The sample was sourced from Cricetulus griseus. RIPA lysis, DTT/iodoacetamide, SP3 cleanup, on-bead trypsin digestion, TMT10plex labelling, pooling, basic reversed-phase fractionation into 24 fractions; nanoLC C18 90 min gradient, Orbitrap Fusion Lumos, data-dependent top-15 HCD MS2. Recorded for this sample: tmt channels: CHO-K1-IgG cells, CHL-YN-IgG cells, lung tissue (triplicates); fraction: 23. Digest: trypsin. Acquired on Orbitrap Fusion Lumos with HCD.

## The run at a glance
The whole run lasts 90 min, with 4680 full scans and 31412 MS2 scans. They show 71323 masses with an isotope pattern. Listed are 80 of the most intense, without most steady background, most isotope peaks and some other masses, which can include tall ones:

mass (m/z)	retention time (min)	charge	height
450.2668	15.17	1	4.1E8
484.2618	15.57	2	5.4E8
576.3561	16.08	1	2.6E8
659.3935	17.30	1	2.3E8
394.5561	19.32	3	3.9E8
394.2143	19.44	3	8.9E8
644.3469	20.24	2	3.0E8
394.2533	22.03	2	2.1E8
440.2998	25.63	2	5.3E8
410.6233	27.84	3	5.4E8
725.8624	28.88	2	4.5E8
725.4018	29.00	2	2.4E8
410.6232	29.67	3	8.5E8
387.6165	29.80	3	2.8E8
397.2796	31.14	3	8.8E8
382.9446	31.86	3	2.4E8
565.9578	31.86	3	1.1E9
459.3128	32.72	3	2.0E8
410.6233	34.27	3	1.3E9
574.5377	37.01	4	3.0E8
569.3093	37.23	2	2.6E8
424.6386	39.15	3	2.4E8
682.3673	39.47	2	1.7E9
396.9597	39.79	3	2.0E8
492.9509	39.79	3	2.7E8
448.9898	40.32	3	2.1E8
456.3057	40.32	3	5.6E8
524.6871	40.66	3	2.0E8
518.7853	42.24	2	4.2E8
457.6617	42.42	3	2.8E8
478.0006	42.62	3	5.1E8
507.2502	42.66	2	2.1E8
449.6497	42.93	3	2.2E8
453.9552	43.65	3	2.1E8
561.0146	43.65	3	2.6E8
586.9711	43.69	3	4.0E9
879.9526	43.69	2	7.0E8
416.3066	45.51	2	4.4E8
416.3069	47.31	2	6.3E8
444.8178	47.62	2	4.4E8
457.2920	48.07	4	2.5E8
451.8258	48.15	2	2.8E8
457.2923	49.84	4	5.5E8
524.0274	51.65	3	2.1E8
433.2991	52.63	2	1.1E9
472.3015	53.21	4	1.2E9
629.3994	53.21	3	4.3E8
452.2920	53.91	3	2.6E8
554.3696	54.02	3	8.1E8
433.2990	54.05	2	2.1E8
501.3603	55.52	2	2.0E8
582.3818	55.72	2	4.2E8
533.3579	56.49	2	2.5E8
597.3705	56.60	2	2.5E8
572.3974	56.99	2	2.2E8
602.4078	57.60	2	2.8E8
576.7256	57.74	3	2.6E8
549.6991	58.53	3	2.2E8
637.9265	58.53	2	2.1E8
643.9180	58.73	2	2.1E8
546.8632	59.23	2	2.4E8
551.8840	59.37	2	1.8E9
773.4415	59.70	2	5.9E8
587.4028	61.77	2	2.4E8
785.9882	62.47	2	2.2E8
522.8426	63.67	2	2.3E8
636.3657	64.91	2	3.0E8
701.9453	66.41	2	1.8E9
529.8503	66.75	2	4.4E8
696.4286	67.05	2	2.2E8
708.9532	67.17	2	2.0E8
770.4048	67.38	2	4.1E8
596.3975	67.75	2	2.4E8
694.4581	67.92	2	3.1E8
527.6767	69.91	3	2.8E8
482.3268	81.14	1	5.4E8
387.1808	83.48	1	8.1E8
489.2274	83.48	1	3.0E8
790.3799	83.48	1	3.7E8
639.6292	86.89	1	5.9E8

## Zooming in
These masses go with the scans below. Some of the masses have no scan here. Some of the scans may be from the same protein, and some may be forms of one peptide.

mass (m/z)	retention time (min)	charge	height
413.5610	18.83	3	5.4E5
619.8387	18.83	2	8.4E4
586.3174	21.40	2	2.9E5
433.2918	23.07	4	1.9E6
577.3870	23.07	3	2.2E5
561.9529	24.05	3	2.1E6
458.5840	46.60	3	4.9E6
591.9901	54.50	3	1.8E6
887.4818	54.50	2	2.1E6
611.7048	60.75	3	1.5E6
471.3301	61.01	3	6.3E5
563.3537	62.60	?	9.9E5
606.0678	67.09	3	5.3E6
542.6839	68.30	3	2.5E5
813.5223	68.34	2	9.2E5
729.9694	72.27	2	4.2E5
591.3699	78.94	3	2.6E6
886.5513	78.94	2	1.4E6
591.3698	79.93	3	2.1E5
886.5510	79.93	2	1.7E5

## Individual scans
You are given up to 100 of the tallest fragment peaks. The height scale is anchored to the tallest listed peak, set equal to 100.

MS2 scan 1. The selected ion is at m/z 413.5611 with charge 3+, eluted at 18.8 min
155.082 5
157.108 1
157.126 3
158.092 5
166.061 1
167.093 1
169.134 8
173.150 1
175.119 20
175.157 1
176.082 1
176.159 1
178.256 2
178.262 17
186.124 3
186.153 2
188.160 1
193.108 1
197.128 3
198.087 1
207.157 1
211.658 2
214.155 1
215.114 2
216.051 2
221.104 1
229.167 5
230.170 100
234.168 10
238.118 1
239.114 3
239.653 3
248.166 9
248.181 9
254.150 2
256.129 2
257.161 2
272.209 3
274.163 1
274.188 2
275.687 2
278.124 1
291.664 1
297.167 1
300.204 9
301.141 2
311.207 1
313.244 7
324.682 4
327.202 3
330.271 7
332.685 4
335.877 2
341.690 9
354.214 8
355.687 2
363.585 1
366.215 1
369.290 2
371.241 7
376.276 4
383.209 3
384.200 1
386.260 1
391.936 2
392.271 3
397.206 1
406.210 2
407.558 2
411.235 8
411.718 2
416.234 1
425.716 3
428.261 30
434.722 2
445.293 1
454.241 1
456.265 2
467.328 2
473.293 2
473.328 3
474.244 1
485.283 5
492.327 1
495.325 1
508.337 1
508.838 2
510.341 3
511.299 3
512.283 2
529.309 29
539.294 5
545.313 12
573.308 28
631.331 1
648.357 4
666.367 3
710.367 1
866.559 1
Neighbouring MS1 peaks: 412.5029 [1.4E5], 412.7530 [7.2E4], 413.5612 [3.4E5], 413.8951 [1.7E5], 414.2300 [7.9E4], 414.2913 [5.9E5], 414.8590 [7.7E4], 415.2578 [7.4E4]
Proposed sequence: [TMT6plex]-DK[Succinyl]HTGPVR
How sure: 0.90
From: Protein transport protein Sec31A (Sec31a, A0A9J7KCA8)
Labelled peaks: y1 175.119, y2 274.188, y3 371.241, y3^2+ 186.124, y4 428.261, y5 529.309, y6 666.367, b2 573.308, b3 710.367, b3^2+ 355.687, b4^2+ 406.210, b5^2+ 434.722, y1-18 157.108, y1-17 158.092, y2-17 257.161, y3-17 354.214, y4-17 411.235, y5-18 511.299, y5-17 512.283, y6-18 648.357, y6-18^2+ 324.682, b4-18^2+ 397.206, b5-18^2+ 425.716, b6-18^2+ 474.244, a2 545.313, prec-18^3+ 407.558, internal-TGP-18 238.118, internal-GPV 254.150, internal-TGP 256.129, cleaved tag 230.170

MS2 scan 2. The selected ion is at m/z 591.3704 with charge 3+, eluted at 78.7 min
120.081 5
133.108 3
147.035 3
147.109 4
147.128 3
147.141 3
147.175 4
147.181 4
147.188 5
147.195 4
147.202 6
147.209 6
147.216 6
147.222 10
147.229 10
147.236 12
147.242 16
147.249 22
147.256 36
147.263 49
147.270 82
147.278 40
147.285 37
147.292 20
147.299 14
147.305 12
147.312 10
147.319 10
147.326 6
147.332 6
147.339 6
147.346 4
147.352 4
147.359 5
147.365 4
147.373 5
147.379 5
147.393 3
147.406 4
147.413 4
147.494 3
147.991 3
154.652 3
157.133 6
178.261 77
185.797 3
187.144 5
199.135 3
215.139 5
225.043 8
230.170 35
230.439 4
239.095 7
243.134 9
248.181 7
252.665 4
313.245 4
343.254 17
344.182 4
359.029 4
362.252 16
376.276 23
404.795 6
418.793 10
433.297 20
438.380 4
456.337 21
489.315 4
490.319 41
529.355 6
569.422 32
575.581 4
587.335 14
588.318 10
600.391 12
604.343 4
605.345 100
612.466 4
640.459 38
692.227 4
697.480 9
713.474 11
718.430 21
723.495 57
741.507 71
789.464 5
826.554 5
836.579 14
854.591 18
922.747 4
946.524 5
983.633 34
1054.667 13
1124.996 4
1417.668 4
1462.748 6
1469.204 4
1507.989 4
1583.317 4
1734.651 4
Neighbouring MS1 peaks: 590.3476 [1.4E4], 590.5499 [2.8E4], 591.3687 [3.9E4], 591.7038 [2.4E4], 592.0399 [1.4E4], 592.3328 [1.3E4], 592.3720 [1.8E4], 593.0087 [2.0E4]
Proposed sequence: [TMT6plex]-LLLATLEAIN[Deamidated]GGK[TMT6plex]
How sure: 0.99
From: aldehyde dehydrogenase (NAD(+)) (LOC100768654, A0A9J7FNL7)
Labelled peaks: y1 376.276, y2 433.297, y3 490.319, y4 605.345, y5 718.430, y6 789.464, b1 343.254, b2 456.337, b3 569.422, b4 640.459, b5 741.507, b6 854.591, b7 983.633, b8 1054.667, y4-18 587.335, y4-17 588.318, b5-18 723.495, b6-18 836.579, a4 612.466, internal-TLE 344.182, cleaved tag 230.170

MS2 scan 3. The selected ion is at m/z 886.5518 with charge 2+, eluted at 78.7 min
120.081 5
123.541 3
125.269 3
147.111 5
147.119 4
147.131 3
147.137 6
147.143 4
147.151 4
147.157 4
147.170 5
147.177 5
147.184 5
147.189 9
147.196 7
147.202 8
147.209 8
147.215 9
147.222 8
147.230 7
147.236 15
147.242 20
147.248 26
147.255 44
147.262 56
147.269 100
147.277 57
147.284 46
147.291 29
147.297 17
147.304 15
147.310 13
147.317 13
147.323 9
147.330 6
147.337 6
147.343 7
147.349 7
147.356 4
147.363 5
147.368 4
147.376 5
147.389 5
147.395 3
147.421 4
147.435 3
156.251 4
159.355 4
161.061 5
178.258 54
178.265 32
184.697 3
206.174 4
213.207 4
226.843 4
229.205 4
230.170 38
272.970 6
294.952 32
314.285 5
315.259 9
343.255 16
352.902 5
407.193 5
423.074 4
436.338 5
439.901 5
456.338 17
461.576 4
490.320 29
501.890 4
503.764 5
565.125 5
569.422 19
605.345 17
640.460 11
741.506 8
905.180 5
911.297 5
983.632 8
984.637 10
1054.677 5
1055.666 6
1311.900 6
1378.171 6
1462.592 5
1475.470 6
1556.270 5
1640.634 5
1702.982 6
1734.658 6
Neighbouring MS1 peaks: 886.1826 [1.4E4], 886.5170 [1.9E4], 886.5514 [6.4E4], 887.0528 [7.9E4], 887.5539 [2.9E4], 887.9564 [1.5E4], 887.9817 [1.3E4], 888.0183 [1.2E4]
Proposed sequence: [TMT6plex]-LLLATLEAIN[Deamidated]GGK[TMT6plex]
How sure: 0.50
From: aldehyde dehydrogenase (NAD(+)) (LOC100768654, A0A9J7FNL7), if the peptide is right
Labelled peaks: y3 490.320, y4 605.345, b1 343.255, b2 456.338, b3 569.422, b4 640.460, b5 741.506, b7 983.632, b8 1054.677, a1 315.259, cleaved tag 230.170, b7 13C 984.637

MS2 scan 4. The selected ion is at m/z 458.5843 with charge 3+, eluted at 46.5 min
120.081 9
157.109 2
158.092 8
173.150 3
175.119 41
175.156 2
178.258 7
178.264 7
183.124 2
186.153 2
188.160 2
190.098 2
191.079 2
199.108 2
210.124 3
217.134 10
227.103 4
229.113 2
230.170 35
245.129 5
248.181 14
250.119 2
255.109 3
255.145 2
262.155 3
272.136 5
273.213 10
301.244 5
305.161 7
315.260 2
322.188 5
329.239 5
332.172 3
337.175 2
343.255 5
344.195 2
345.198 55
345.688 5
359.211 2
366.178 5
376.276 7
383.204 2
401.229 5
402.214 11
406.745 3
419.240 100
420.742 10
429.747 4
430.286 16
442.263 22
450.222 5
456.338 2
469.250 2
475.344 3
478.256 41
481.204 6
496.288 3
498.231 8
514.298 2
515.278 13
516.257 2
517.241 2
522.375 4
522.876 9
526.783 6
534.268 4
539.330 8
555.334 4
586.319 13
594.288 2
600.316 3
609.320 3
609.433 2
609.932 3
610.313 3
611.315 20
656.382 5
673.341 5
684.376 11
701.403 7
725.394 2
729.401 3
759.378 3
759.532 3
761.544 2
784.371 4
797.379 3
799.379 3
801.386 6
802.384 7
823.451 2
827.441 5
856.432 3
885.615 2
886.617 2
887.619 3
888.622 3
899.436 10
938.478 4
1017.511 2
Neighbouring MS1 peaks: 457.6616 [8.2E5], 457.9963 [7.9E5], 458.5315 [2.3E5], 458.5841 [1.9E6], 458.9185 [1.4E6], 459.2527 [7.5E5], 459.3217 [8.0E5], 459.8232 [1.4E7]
Proposed sequence: [TMT6plex]-DLPERDPFR
How sure: 0.99
From: U3 small nucleolar ribonucleoprotein protein IMP3 (Imp3, G3H0E6)
Labelled peaks: y1 175.119, y2 322.188, y3 419.240, y3^2+ 210.124, y4 534.268, y5^2+ 345.688, y8^2+ 515.278, b1 345.198, b3 555.334, b4 684.376, b5^2+ 420.742, b6^2+ 478.256, b7^2+ 526.783, b8^2+ 600.316, y1-18 157.109, y1-17 158.092, y2-17 305.161, y3-18 401.229, y3-17 402.214, y4-18 516.257, y4-17 517.241, y5-17 673.341, y5-17^2+ 337.175, y6-17 802.384, y7-17 899.436, y7-17^2+ 450.222, b5-17 823.451, b6-17 938.478, b6-18^2+ 469.250, a2 430.286, a4 656.382, internal-PE-28 199.108, internal-PF-28 217.134, internal-PE 227.103, internal-PF 245.129, internal-RD 272.136, internal-PER 383.204, internal-LPER 496.288, internal-PERD 498.231, immonium F 120.081, cleaved tag 230.170

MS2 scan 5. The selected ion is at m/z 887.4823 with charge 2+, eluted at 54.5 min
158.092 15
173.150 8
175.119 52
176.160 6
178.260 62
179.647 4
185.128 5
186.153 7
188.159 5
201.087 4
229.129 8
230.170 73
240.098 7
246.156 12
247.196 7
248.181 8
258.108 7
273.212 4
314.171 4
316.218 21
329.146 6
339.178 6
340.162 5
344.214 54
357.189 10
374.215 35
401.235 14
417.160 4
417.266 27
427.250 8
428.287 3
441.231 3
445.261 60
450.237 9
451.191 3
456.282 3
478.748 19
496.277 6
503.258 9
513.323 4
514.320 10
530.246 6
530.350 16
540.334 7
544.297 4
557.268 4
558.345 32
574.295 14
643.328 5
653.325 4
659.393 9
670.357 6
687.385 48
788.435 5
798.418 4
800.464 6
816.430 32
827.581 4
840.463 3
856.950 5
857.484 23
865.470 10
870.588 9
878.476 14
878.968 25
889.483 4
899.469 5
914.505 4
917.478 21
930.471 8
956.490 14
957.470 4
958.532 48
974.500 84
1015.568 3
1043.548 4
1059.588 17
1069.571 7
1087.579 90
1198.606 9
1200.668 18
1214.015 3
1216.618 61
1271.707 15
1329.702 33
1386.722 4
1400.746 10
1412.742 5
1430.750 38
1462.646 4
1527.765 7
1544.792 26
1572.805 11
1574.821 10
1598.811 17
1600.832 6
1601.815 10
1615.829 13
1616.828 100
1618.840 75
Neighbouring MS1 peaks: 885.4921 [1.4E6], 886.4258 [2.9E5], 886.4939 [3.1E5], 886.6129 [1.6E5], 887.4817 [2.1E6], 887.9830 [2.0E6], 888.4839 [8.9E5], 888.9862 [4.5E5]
Proposed sequence: [TMT6plex]-NTIEETGILAEQAR
How sure: 0.99
From: Laminin subunit gamma-1 (Lamc1, A0A8C2LYC0)
Labelled peaks: y1 175.119, y2 246.156, y3 374.215, y4 503.258, y5 574.295, y7 800.464, y8 857.484, y9 958.532, y10^2+ 544.297, y11 1216.618, y12 1329.702, y13 1430.750, b1 344.214, b2 445.261, b3 558.345, b4 687.385, b5 816.430, b6 917.478, b7 974.500, b8 1087.579, b9 1200.668, b10 1271.707, b11 1400.746, y1-17 158.092, y2-17 229.129, y3-17 357.189, y5-17 557.268, y8-17 840.463, y11-18 1198.606, y13-18 1412.742, b2-18 427.250, b3-18 540.334, b4-17 670.357, b5-18 798.418, b6-18 899.469, b7-18 956.490, b7-17 957.470, b8-18 1069.571, a1 316.218, a2 417.266, a3 530.350, a4 659.393, a5 788.435, a6 889.483, a8 1059.588, prec-18^2+ 878.476, prec-17^2+ 878.968, internal-LA 185.128, internal-AE 201.087, internal-EQ-18 240.098, internal-EQ 258.108, internal-LAE 314.171, internal-AEQ 329.146, internal-EETG 417.160, cleaved tag 230.170

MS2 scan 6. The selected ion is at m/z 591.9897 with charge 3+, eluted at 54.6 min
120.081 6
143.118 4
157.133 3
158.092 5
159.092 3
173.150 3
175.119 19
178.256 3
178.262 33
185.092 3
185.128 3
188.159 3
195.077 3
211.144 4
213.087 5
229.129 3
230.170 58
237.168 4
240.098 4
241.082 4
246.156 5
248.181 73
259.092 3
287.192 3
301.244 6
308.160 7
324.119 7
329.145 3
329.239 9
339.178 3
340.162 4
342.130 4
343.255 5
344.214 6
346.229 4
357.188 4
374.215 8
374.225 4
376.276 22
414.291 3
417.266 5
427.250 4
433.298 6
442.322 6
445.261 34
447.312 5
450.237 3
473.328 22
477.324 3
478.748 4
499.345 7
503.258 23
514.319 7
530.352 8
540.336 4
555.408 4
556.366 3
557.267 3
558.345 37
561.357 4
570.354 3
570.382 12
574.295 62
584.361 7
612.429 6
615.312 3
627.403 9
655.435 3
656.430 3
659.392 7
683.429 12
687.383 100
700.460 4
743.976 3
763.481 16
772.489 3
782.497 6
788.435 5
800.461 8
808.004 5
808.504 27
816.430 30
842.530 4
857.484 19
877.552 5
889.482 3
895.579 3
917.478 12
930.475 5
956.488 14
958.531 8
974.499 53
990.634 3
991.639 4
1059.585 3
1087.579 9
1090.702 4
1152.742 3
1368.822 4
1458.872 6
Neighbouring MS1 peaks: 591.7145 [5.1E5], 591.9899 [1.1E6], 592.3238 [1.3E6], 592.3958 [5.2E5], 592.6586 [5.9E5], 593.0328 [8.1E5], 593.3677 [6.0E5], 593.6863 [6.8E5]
The same neutral mass as scan 5, in a different charge state and at about the same time. Recurring here: scan 5's y1, y2, y3, y4, y5, y7, y8 and y9.
Proposed sequence: [TMT6plex]-NTIEETGILAEQAR
How sure: 0.99
From: Laminin subunit gamma-1 (Lamc1, A0A8C2LYC0)
Labelled peaks: y1 175.119, y2 246.156, y3 374.215, y4 503.258, y5 574.295, y7 800.461, y8 857.484, y9 958.531, b1 344.214, b2 445.261, b3 558.345, b4 687.383, b5 816.430, b6 917.478, b7 974.499, b8 1087.579, y1-17 158.092, y2-17 229.129, y3-17 357.188, y5-17 557.267, b2-18 427.250, b3-18 540.336, b7-18 956.488, a2 417.266, a3 530.352, a4 659.392, a5 788.435, a6 889.482, a8 1059.585, internal-LA-28 157.133, internal-LA 185.128, internal-EE-18 241.082, internal-EE 259.092, internal-AEQ 329.145, cleaved tag 230.170

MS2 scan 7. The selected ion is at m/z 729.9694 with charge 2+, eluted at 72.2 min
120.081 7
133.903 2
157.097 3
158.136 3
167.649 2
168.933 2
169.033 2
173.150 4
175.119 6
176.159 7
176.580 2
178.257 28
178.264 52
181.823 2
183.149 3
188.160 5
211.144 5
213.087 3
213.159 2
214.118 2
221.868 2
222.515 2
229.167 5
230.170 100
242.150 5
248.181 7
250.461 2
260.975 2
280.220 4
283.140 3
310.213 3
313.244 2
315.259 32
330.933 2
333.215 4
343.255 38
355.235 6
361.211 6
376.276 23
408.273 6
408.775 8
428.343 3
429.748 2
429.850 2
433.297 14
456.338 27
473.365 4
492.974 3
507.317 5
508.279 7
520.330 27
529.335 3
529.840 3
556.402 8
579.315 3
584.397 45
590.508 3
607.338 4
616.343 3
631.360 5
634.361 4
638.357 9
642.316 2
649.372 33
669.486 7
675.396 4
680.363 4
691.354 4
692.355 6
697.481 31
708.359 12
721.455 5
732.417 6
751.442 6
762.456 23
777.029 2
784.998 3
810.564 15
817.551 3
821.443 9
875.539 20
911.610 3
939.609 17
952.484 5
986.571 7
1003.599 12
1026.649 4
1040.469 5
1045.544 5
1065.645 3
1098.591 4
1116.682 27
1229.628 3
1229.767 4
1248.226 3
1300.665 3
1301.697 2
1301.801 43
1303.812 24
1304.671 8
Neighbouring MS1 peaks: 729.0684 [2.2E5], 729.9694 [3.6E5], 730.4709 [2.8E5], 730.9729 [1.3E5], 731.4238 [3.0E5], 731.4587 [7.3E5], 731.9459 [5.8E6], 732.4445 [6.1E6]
Proposed sequence: [TMT6plex]-ILQLIESGK[TMT6plex]
How sure: 0.99
From: a variant or close relative of aldehyde dehydrogenase (NAD(+)) (LOC100768654, A0A9J7FNL7)
Labelled peaks: y1 376.276, y2 433.297, y3 520.330, y4 649.372, y5 762.456, y6 875.539, y7 1003.599, y8 1116.682, b1 343.255, b2 456.338, b3 584.397, b4 697.481, b5 810.564, b6 939.609, b7 1026.649, y4-18 631.360, y7-17 986.571, b8-18 1065.645, a1 315.259, a2 428.343, a3 556.402, a4 669.486, a6 911.610, prec-17^2+ 721.455, internal-LQ 242.150, internal-LQL 355.235, cleaved tag 230.170
Probable second peptide in the scan: [TMT6plex]-MFAEIMMK[TMT6plex] (2+, m/z 729.90): y2 507.317, b2 508.279, b3 579.315, y3 638.357, b4 708.359, y4 751.442, b5 821.443, b6 952.484, y7 1098.591

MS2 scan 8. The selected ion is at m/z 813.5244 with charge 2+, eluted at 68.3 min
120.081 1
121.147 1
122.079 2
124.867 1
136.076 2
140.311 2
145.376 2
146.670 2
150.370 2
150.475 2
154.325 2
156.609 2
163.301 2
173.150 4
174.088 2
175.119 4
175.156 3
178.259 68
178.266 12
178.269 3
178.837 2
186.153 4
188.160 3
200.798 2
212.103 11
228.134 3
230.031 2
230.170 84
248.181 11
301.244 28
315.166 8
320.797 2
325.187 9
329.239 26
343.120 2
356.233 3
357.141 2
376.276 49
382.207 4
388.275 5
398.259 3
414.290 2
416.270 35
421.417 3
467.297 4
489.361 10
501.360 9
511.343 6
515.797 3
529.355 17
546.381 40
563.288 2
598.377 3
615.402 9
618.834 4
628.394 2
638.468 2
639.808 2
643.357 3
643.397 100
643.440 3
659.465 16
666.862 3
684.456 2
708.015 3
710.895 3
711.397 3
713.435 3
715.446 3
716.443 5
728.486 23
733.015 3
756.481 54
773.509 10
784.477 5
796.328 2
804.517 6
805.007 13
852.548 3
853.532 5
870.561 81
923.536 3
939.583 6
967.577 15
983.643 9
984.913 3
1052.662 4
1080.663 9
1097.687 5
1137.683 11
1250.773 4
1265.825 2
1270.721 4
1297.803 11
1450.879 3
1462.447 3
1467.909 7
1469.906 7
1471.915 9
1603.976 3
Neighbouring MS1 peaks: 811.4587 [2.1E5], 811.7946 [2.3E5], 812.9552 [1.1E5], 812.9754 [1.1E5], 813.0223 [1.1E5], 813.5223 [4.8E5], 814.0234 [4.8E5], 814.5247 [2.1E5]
Proposed sequence: [TMT6plex]-VSLNLPNIGIK[TMT6plex]
How sure: 0.99
From: Ubiquitin-protein ligase E3B (H671_4g13275, A0A061I590)
Labelled peaks: y1 376.276, y2 489.361, y3 546.381, y4 659.465, y5 773.509, y6 870.561, y7 983.643, y8 1097.687, y10 1297.803, b1 329.239, b2 416.270, b3 529.355, b4 643.397, b5 756.481, b6 853.532, b7 967.577, b8 1080.663, b9 1137.683, b10 1250.773, b2-18 398.259, b3-18 511.343, a1 301.244, a2 388.275, a3 501.360, a4 615.402, a5 728.486, a7 939.583, a8 1052.662, prec-18^2+ 804.517, prec-17^2+ 805.007, internal-PN 212.103, internal-LN 228.134, internal-SLN 315.166, internal-NLP 325.187, internal-PNIG 382.207, cleaved tag 230.170

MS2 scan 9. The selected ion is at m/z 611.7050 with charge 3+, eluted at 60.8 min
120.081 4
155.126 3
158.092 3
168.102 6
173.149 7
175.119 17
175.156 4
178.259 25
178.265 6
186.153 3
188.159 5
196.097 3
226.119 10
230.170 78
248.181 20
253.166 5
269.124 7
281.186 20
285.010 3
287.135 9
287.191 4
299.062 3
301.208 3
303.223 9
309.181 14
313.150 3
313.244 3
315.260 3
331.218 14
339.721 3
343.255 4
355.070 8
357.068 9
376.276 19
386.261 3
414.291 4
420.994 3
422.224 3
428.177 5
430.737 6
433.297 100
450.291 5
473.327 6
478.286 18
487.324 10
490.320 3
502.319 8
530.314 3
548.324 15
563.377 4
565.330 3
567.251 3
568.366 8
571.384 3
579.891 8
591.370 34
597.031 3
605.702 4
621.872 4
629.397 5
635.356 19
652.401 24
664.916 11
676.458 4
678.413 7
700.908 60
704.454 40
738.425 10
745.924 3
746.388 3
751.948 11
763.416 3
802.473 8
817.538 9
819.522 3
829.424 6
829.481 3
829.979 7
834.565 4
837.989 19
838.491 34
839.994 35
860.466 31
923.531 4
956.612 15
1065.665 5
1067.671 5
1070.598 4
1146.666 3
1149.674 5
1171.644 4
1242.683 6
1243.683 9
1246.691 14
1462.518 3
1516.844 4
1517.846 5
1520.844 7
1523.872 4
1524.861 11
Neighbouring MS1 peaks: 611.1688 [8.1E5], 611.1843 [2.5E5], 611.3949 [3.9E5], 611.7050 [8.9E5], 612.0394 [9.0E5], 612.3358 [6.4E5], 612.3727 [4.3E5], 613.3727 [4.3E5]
Proposed sequence: [TMT6plex]-TFLLLRPQSN[Deamidated]GK[TMT6plex]
How sure: 0.99
From: Ubiquitin-protein ligase E3B (H671_4g13275, A0A061I590)
Labelled peaks: y1 376.276, y2 433.297, y3 548.324, y4 635.356, y5 763.416, y6 860.466, y6^2+ 430.737, y8^2+ 565.330, y9^2+ 621.872, y10^2+ 678.413, y11^2+ 751.948, b1 331.218, b2 478.286, b3 591.370, b4 704.454, b5 817.538, b6^2+ 487.324, b10^2+ 700.908, y3-18 530.314, y5-17 746.388, y6-17^2+ 422.224, b6-17 956.612, a1 303.223, a2 450.291, a3 563.377, a4 676.458, prec-18^3+ 605.702, internal-PQ 226.119, internal-PQS 313.150, internal-PQSN[Deamidated] 428.177, immonium F 120.081, cleaved tag 230.170

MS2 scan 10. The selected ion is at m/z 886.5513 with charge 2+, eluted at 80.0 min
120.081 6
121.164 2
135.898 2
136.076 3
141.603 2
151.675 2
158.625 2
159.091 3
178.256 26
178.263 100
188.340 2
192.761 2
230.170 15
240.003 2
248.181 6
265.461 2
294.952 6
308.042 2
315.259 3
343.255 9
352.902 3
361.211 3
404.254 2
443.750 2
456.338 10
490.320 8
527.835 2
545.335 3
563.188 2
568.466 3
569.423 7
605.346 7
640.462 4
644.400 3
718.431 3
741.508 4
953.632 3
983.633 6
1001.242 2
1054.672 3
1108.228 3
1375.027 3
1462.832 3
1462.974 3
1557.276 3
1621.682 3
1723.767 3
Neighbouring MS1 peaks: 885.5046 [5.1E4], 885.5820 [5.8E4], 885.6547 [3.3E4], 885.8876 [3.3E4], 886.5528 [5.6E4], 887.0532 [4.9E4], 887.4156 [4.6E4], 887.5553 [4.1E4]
The same neutral mass as scan 2, in a different charge state. Shared peaks include scan 2's b3, b4, b5, b7, b8, y3, y4 and y5.
Proposed sequence: [TMT6plex]-LLLATLEAIN[Deamidated]GGK[TMT6plex]
How sure: 0.90
From: aldehyde dehydrogenase (NAD(+)) (LOC100768654, A0A9J7FNL7)
Labelled peaks: y3 490.320, y4 605.346, y5 718.431, b1 343.255, b2 456.338, b3 569.423, b4 640.462, b5 741.508, b7 983.633, b8 1054.672, a1 315.259, cleaved tag 230.170

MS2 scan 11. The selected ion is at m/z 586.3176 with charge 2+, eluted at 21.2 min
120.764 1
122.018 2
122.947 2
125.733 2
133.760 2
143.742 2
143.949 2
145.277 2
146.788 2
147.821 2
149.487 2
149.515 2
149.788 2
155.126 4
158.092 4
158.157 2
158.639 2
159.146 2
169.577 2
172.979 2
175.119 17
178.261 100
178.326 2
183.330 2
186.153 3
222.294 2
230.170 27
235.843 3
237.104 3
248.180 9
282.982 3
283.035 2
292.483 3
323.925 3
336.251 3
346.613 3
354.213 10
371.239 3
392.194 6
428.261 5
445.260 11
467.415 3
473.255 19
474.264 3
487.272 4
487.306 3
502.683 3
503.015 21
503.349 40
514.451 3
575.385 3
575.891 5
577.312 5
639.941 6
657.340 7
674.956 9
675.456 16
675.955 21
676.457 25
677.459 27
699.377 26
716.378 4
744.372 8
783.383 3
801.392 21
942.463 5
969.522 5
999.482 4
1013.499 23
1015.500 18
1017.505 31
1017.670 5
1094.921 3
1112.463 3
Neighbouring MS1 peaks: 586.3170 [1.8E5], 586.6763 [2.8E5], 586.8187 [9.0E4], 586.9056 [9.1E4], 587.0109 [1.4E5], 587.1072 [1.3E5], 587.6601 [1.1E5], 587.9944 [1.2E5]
Proposed sequence: [TMT6plex]-GGEPSSGPVR
How sure: 0.98
From: Cytokine receptor-like factor 1-like protein (H671_1g1146, A0A061IMY1)
Labelled peaks: y1 175.119, y3 371.239, y4 428.261, y7 699.377, b3 473.255, b5 657.340, b6 744.372, b7 801.392, y1-17 158.092, y3-17 354.213, b7-18 783.383, a3 445.260, a6 716.378, prec-18^2+ 577.312, cleaved tag 230.170

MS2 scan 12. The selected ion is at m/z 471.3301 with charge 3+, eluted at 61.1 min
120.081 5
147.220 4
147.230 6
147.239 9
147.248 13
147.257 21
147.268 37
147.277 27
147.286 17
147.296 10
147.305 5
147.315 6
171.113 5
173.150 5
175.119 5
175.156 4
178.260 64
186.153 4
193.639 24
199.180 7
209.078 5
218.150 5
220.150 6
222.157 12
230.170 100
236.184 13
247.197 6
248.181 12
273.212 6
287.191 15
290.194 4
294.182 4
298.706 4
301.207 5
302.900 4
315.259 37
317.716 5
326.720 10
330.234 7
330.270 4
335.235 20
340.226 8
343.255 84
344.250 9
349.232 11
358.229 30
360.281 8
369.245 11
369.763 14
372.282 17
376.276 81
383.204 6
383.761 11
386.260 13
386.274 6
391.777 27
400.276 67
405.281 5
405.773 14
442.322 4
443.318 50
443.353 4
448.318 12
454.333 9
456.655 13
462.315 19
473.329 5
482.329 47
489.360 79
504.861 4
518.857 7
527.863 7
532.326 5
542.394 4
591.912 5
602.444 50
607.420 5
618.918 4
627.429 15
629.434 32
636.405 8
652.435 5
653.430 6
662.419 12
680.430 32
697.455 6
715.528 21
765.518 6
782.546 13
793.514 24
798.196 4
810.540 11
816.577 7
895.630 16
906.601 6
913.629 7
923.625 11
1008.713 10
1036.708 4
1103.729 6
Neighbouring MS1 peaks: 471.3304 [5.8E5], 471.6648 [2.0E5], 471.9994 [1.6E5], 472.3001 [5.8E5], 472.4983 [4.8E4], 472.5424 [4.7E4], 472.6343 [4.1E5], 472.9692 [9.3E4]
Proposed sequence: [TMT6plex]-RLPTLLLK[TMT6plex]
How sure: 0.99
From: U3 small nucleolar ribonucleoprotein protein IMP3 (Imp3, G3H0E6)
Labelled peaks: y1 376.276, y2 489.360, y3 602.444, y4 715.528, y5 816.577, y6 913.629, b1 386.274, b1^2+ 193.639, b3^2+ 298.706, b4 697.455, b4^2+ 349.232, b5 810.540, b5^2+ 405.773, b6 923.625, b6^2+ 462.315, b7 1036.708, b7^2+ 518.857, y5-17^2+ 400.276, b2-17 482.329, b3-17^2+ 290.194, b4-17 680.430, b4-18^2+ 340.226, b5-17 793.514, b6-17 906.601, a5 782.546, a6 895.630, a7 1008.713, cleaved tag 230.170

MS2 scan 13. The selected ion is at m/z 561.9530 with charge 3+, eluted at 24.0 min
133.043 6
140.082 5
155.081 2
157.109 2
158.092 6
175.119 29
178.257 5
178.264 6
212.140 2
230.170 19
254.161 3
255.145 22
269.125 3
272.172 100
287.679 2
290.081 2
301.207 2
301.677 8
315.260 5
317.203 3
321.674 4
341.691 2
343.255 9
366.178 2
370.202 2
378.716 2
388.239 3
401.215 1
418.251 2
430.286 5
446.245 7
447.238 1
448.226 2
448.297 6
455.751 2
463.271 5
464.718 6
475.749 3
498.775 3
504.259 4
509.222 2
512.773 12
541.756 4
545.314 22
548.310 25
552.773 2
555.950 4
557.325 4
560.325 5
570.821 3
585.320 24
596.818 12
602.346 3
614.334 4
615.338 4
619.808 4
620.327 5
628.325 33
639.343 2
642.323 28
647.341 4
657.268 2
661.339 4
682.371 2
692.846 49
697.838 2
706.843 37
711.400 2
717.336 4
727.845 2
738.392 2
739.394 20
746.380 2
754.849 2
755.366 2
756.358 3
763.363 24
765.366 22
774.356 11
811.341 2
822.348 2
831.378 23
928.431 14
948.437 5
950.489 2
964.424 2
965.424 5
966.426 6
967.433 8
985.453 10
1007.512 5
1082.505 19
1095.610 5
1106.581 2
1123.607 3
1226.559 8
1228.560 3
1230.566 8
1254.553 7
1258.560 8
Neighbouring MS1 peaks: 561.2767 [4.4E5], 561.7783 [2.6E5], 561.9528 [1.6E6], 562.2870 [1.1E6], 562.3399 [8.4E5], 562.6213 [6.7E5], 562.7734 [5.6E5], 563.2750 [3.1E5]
Proposed sequence: [TMT6plex]-SERPGPGGGVC[Carbamidomethyl]EPR
How sure: 0.99
From: Cytokine receptor-like factor 1-like protein (H671_1g1146, A0A061IMY1)
Labelled peaks: y1 175.119, y2 272.172, y3 401.215, y6 717.336, y7 774.356, y8 831.378, y9 928.431, y9^2+ 464.718, y10 985.453, y11 1082.505, y11^2+ 541.756, y12^2+ 619.808, b1 317.203, b2 446.245, b3 602.346, b3^2+ 301.677, b5^2+ 378.716, b7^2+ 455.751, b9^2+ 512.773, b10 1123.607, b11^2+ 642.323, b12^2+ 706.843, b13^2+ 755.366, y1-18 157.109, y1-17 158.092, y2-18 254.161, y2-17 255.145, y10-18 967.433, b3-17 585.320, b4-17 682.371, b4-17^2+ 341.691, b5-17 739.394, b5-17^2+ 370.202, b7-17^2+ 447.238, b8-17 950.489, b8-17^2+ 475.749, b9-17 1007.512, b9-17^2+ 504.259, b10-17 1106.581, b12-18^2+ 697.838, a2 418.251, a10 1095.610, prec-18^3+ 555.950, internal-PG 155.081, internal-GPGG 269.125, internal-C[Carbamidomethyl]E 290.081, internal-PGPGG 366.178, immonium C(cam) 133.043, cleaved tag 230.170

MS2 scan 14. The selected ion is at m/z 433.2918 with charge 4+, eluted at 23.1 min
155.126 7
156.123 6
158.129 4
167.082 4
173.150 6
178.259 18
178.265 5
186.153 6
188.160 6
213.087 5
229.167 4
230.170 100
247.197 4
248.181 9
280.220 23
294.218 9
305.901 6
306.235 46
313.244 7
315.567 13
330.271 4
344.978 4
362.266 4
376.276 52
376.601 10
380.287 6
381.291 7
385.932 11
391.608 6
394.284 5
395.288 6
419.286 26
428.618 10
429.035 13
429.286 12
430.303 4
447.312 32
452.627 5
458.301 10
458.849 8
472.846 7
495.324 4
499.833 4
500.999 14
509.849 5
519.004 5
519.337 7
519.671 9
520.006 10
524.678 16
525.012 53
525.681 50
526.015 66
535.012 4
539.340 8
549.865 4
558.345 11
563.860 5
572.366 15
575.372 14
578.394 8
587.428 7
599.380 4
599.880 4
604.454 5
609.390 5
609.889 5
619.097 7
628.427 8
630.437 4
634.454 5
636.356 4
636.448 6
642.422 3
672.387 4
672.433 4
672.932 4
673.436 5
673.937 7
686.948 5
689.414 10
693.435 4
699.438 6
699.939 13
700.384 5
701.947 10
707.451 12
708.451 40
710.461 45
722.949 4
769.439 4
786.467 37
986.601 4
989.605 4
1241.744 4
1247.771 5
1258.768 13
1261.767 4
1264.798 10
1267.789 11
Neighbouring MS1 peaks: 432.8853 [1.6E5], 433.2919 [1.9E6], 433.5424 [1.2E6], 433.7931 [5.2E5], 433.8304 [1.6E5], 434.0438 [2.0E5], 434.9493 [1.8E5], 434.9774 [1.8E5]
Proposed sequence: [TMT6plex]-K[TMT6plex]K[TMT6plex]PNQAK[TMT6plex]
How sure: 0.99
From: ADP-ribosylation factor GTPase-activating protein 3 (Arfgap3, G3HXT1)
Labelled peaks: y1 376.276, y2 447.312, y3 575.372, y4 689.414, y5 786.467, y6^2+ 572.366, b1 587.428, b1^2+ 294.218, b2^2+ 472.846, b2^3+ 315.567, b4^2+ 578.394, b4^3+ 385.932, b5^2+ 642.422, b5^3+ 428.618, y3-17 558.345, y4-17 672.387, y5-17 769.439, prec-17^4+ 429.035, cleaved tag 230.170, prec-17^4+ 13C 429.286

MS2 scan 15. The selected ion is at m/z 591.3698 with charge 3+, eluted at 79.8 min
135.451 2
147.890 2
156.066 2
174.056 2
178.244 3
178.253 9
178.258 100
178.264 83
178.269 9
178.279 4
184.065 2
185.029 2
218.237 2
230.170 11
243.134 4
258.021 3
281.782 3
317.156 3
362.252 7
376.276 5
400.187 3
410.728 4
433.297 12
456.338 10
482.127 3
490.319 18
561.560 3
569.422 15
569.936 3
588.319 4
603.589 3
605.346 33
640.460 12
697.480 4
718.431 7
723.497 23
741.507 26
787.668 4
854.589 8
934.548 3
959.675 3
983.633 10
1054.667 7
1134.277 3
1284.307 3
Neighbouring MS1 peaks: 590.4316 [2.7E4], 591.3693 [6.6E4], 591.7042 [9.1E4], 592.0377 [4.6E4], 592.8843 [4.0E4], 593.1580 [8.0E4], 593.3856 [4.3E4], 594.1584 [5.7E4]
The same neutral mass as scan 10, in a different charge state and at about the same time. The peaks in common include scan 10's b3, b4, b5, b7, b8, y3, y4 and y5.
Proposed sequence: [TMT6plex]-LLLATLEAIN[Deamidated]GGK[TMT6plex]
How sure: 0.90
From: aldehyde dehydrogenase (NAD(+)) (LOC100768654, A0A9J7FNL7)
Labelled peaks: y1 376.276, y2 433.297, y3 490.319, y4 605.346, y5 718.431, b2 456.338, b3 569.422, b4 640.460, b5 741.507, b6 854.589, b7 983.633, b8 1054.667, y4-17 588.319, b5-18 723.497, cleaved tag 230.170

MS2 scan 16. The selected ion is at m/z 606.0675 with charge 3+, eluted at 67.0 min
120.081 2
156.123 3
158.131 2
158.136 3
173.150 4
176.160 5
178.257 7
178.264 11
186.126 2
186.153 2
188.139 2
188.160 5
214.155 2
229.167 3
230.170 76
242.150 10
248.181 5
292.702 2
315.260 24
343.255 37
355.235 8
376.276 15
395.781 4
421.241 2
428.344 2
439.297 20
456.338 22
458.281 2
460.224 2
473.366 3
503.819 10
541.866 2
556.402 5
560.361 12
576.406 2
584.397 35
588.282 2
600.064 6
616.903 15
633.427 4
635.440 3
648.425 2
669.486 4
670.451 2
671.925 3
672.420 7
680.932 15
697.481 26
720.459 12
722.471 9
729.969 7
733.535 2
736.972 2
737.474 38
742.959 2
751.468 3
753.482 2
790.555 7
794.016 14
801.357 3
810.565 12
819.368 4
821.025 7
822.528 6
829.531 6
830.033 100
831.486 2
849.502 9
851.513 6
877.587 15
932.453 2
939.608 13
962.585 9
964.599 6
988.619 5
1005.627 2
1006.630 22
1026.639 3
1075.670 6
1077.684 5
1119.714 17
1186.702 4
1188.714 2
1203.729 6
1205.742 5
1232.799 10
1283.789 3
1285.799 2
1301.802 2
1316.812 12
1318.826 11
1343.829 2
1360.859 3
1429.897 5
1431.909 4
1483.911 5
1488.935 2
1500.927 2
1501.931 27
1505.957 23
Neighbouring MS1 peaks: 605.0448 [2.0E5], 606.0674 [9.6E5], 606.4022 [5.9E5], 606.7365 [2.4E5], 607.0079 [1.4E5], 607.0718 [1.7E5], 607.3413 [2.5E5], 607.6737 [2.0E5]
Relative to scan 7, the neutral mass is about 357.26 Da heavier. Recurring here: that scan's b1, b2, b3, b4, b5, b6, b7 and y1. Moved by the same mass: that scan's y2 to 790.555 (y3 here), y3 to 877.587 (y4 here), y4 to 1006.630 (y5 here), y5 to 1119.714 (y6 here), y6 to 1232.799 (y7 here).
Proposed sequence: [TMT6plex]-ILQLIESGK[TMT6plex]K[TMT6plex]
How sure: 0.99
From: a variant or close relative of aldehyde dehydrogenase (NAD(+)) (LOC100768654, A0A9J7FNL7)
Labelled peaks: y1 376.276, y2 733.535, y3 790.555, y3^2+ 395.781, y4 877.587, y4^2+ 439.297, y5 1006.630, y5^2+ 503.819, y6 1119.714, y6^2+ 560.361, y7 1232.799, y7^2+ 616.903, y8 1360.859, y8^2+ 680.932, y9^2+ 737.474, b1 343.255, b2 456.338, b3 584.397, b4 697.481, b5 810.565, b6 939.608, b7 1026.639, y5-18 988.619, y8-17 1343.829, y8-18^2+ 671.925, y8-17^2+ 672.420, a1 315.260, a2 428.344, a3 556.402, a4 669.486, prec-18^3+ 600.064, internal-LQ-28 214.155, internal-LQ 242.150, internal-LQL 355.235, cleaved tag 230.170

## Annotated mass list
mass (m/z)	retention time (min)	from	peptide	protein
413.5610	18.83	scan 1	[TMT6plex]-DK[Succinyl]HTGPVR	Sec31a
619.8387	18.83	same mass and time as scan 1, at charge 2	[TMT6plex]-DK[Succinyl]HTGPVR	Sec31a
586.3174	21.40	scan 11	[TMT6plex]-GGEPSSGPVR	Cytokine receptor-like factor 1-like protein (A0A061IMY1)
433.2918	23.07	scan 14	[TMT6plex]-K[TMT6plex]K[TMT6plex]PNQAK[TMT6plex]	Arfgap3
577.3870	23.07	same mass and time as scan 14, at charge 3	[TMT6plex]-K[TMT6plex]K[TMT6plex]PNQAK[TMT6plex]	Arfgap3
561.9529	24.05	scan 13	[TMT6plex]-SERPGPGGGVC[Carbamidomethyl]EPR	Cytokine receptor-like factor 1-like protein (A0A061IMY1)
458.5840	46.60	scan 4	[TMT6plex]-DLPERDPFR	Imp3
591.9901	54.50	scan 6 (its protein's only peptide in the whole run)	[TMT6plex]-NTIEETGILAEQAR	Lamc1 (rests on one peptide)
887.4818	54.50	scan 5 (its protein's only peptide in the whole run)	[TMT6plex]-NTIEETGILAEQAR	Lamc1 (rests on one peptide)
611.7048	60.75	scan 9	[TMT6plex]-TFLLLRPQSN[Deamidated]GK[TMT6plex]	Ubiquitin-protein ligase E3B (A0A061I590)
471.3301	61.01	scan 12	[TMT6plex]-RLPTLLLK[TMT6plex]	Imp3
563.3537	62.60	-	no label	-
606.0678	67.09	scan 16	[TMT6plex]-ILQLIESGK[TMT6plex]K[TMT6plex]	a variant or close relative of aldehyde dehydrogenase (NAD(+)) (A0A9J7FNL7)
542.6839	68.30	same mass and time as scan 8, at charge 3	[TMT6plex]-VSLNLPNIGIK[TMT6plex]	Ubiquitin-protein ligase E3B (A0A061I590)
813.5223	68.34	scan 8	[TMT6plex]-VSLNLPNIGIK[TMT6plex]	Ubiquitin-protein ligase E3B (A0A061I590)
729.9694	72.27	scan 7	[TMT6plex]-ILQLIESGK[TMT6plex]	a variant or close relative of aldehyde dehydrogenase (NAD(+)) (A0A9J7FNL7)
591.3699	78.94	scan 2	[TMT6plex]-LLLATLEAIN[Deamidated]GGK[TMT6plex]	aldehyde dehydrogenase (NAD(+)) (A0A9J7FNL7)
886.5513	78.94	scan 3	[TMT6plex]-LLLATLEAIN[Deamidated]GGK[TMT6plex] (only a guess)	aldehyde dehydrogenase (NAD(+)) (A0A9J7FNL7), if the peptide is right
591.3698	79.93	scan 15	[TMT6plex]-LLLATLEAIN[Deamidated]GGK[TMT6plex]	aldehyde dehydrogenase (NAD(+)) (A0A9J7FNL7)
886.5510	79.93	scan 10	[TMT6plex]-LLLATLEAIN[Deamidated]GGK[TMT6plex]	aldehyde dehydrogenase (NAD(+)) (A0A9J7FNL7)

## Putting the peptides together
- Scans 2, 7, 10, 15 and 16: 3 peptides of aldehyde dehydrogenase (NAD(+)) (LOC100768654, A0A9J7FNL7) or of its close relatives. Scan 3 may belong here too.
- Scans 4 and 12: 2 peptides of U3 small nucleolar ribonucleoprotein protein IMP3 (Imp3, G3H0E6). These scans cover residues 64-72 and 110-117 of its 184 residues.
- Scans 8 and 9: 2 peptides of Ubiquitin-protein ligase E3B (H671_4g13275, A0A061I590). These scans cover residues 1027-1049 of its 1416 residues.
- Scans 11 and 13: 2 peptides of Cytokine receptor-like factor 1-like protein (H671_1g1146, A0A061IMY1). These scans cover residues 297-320 of its 382 residues.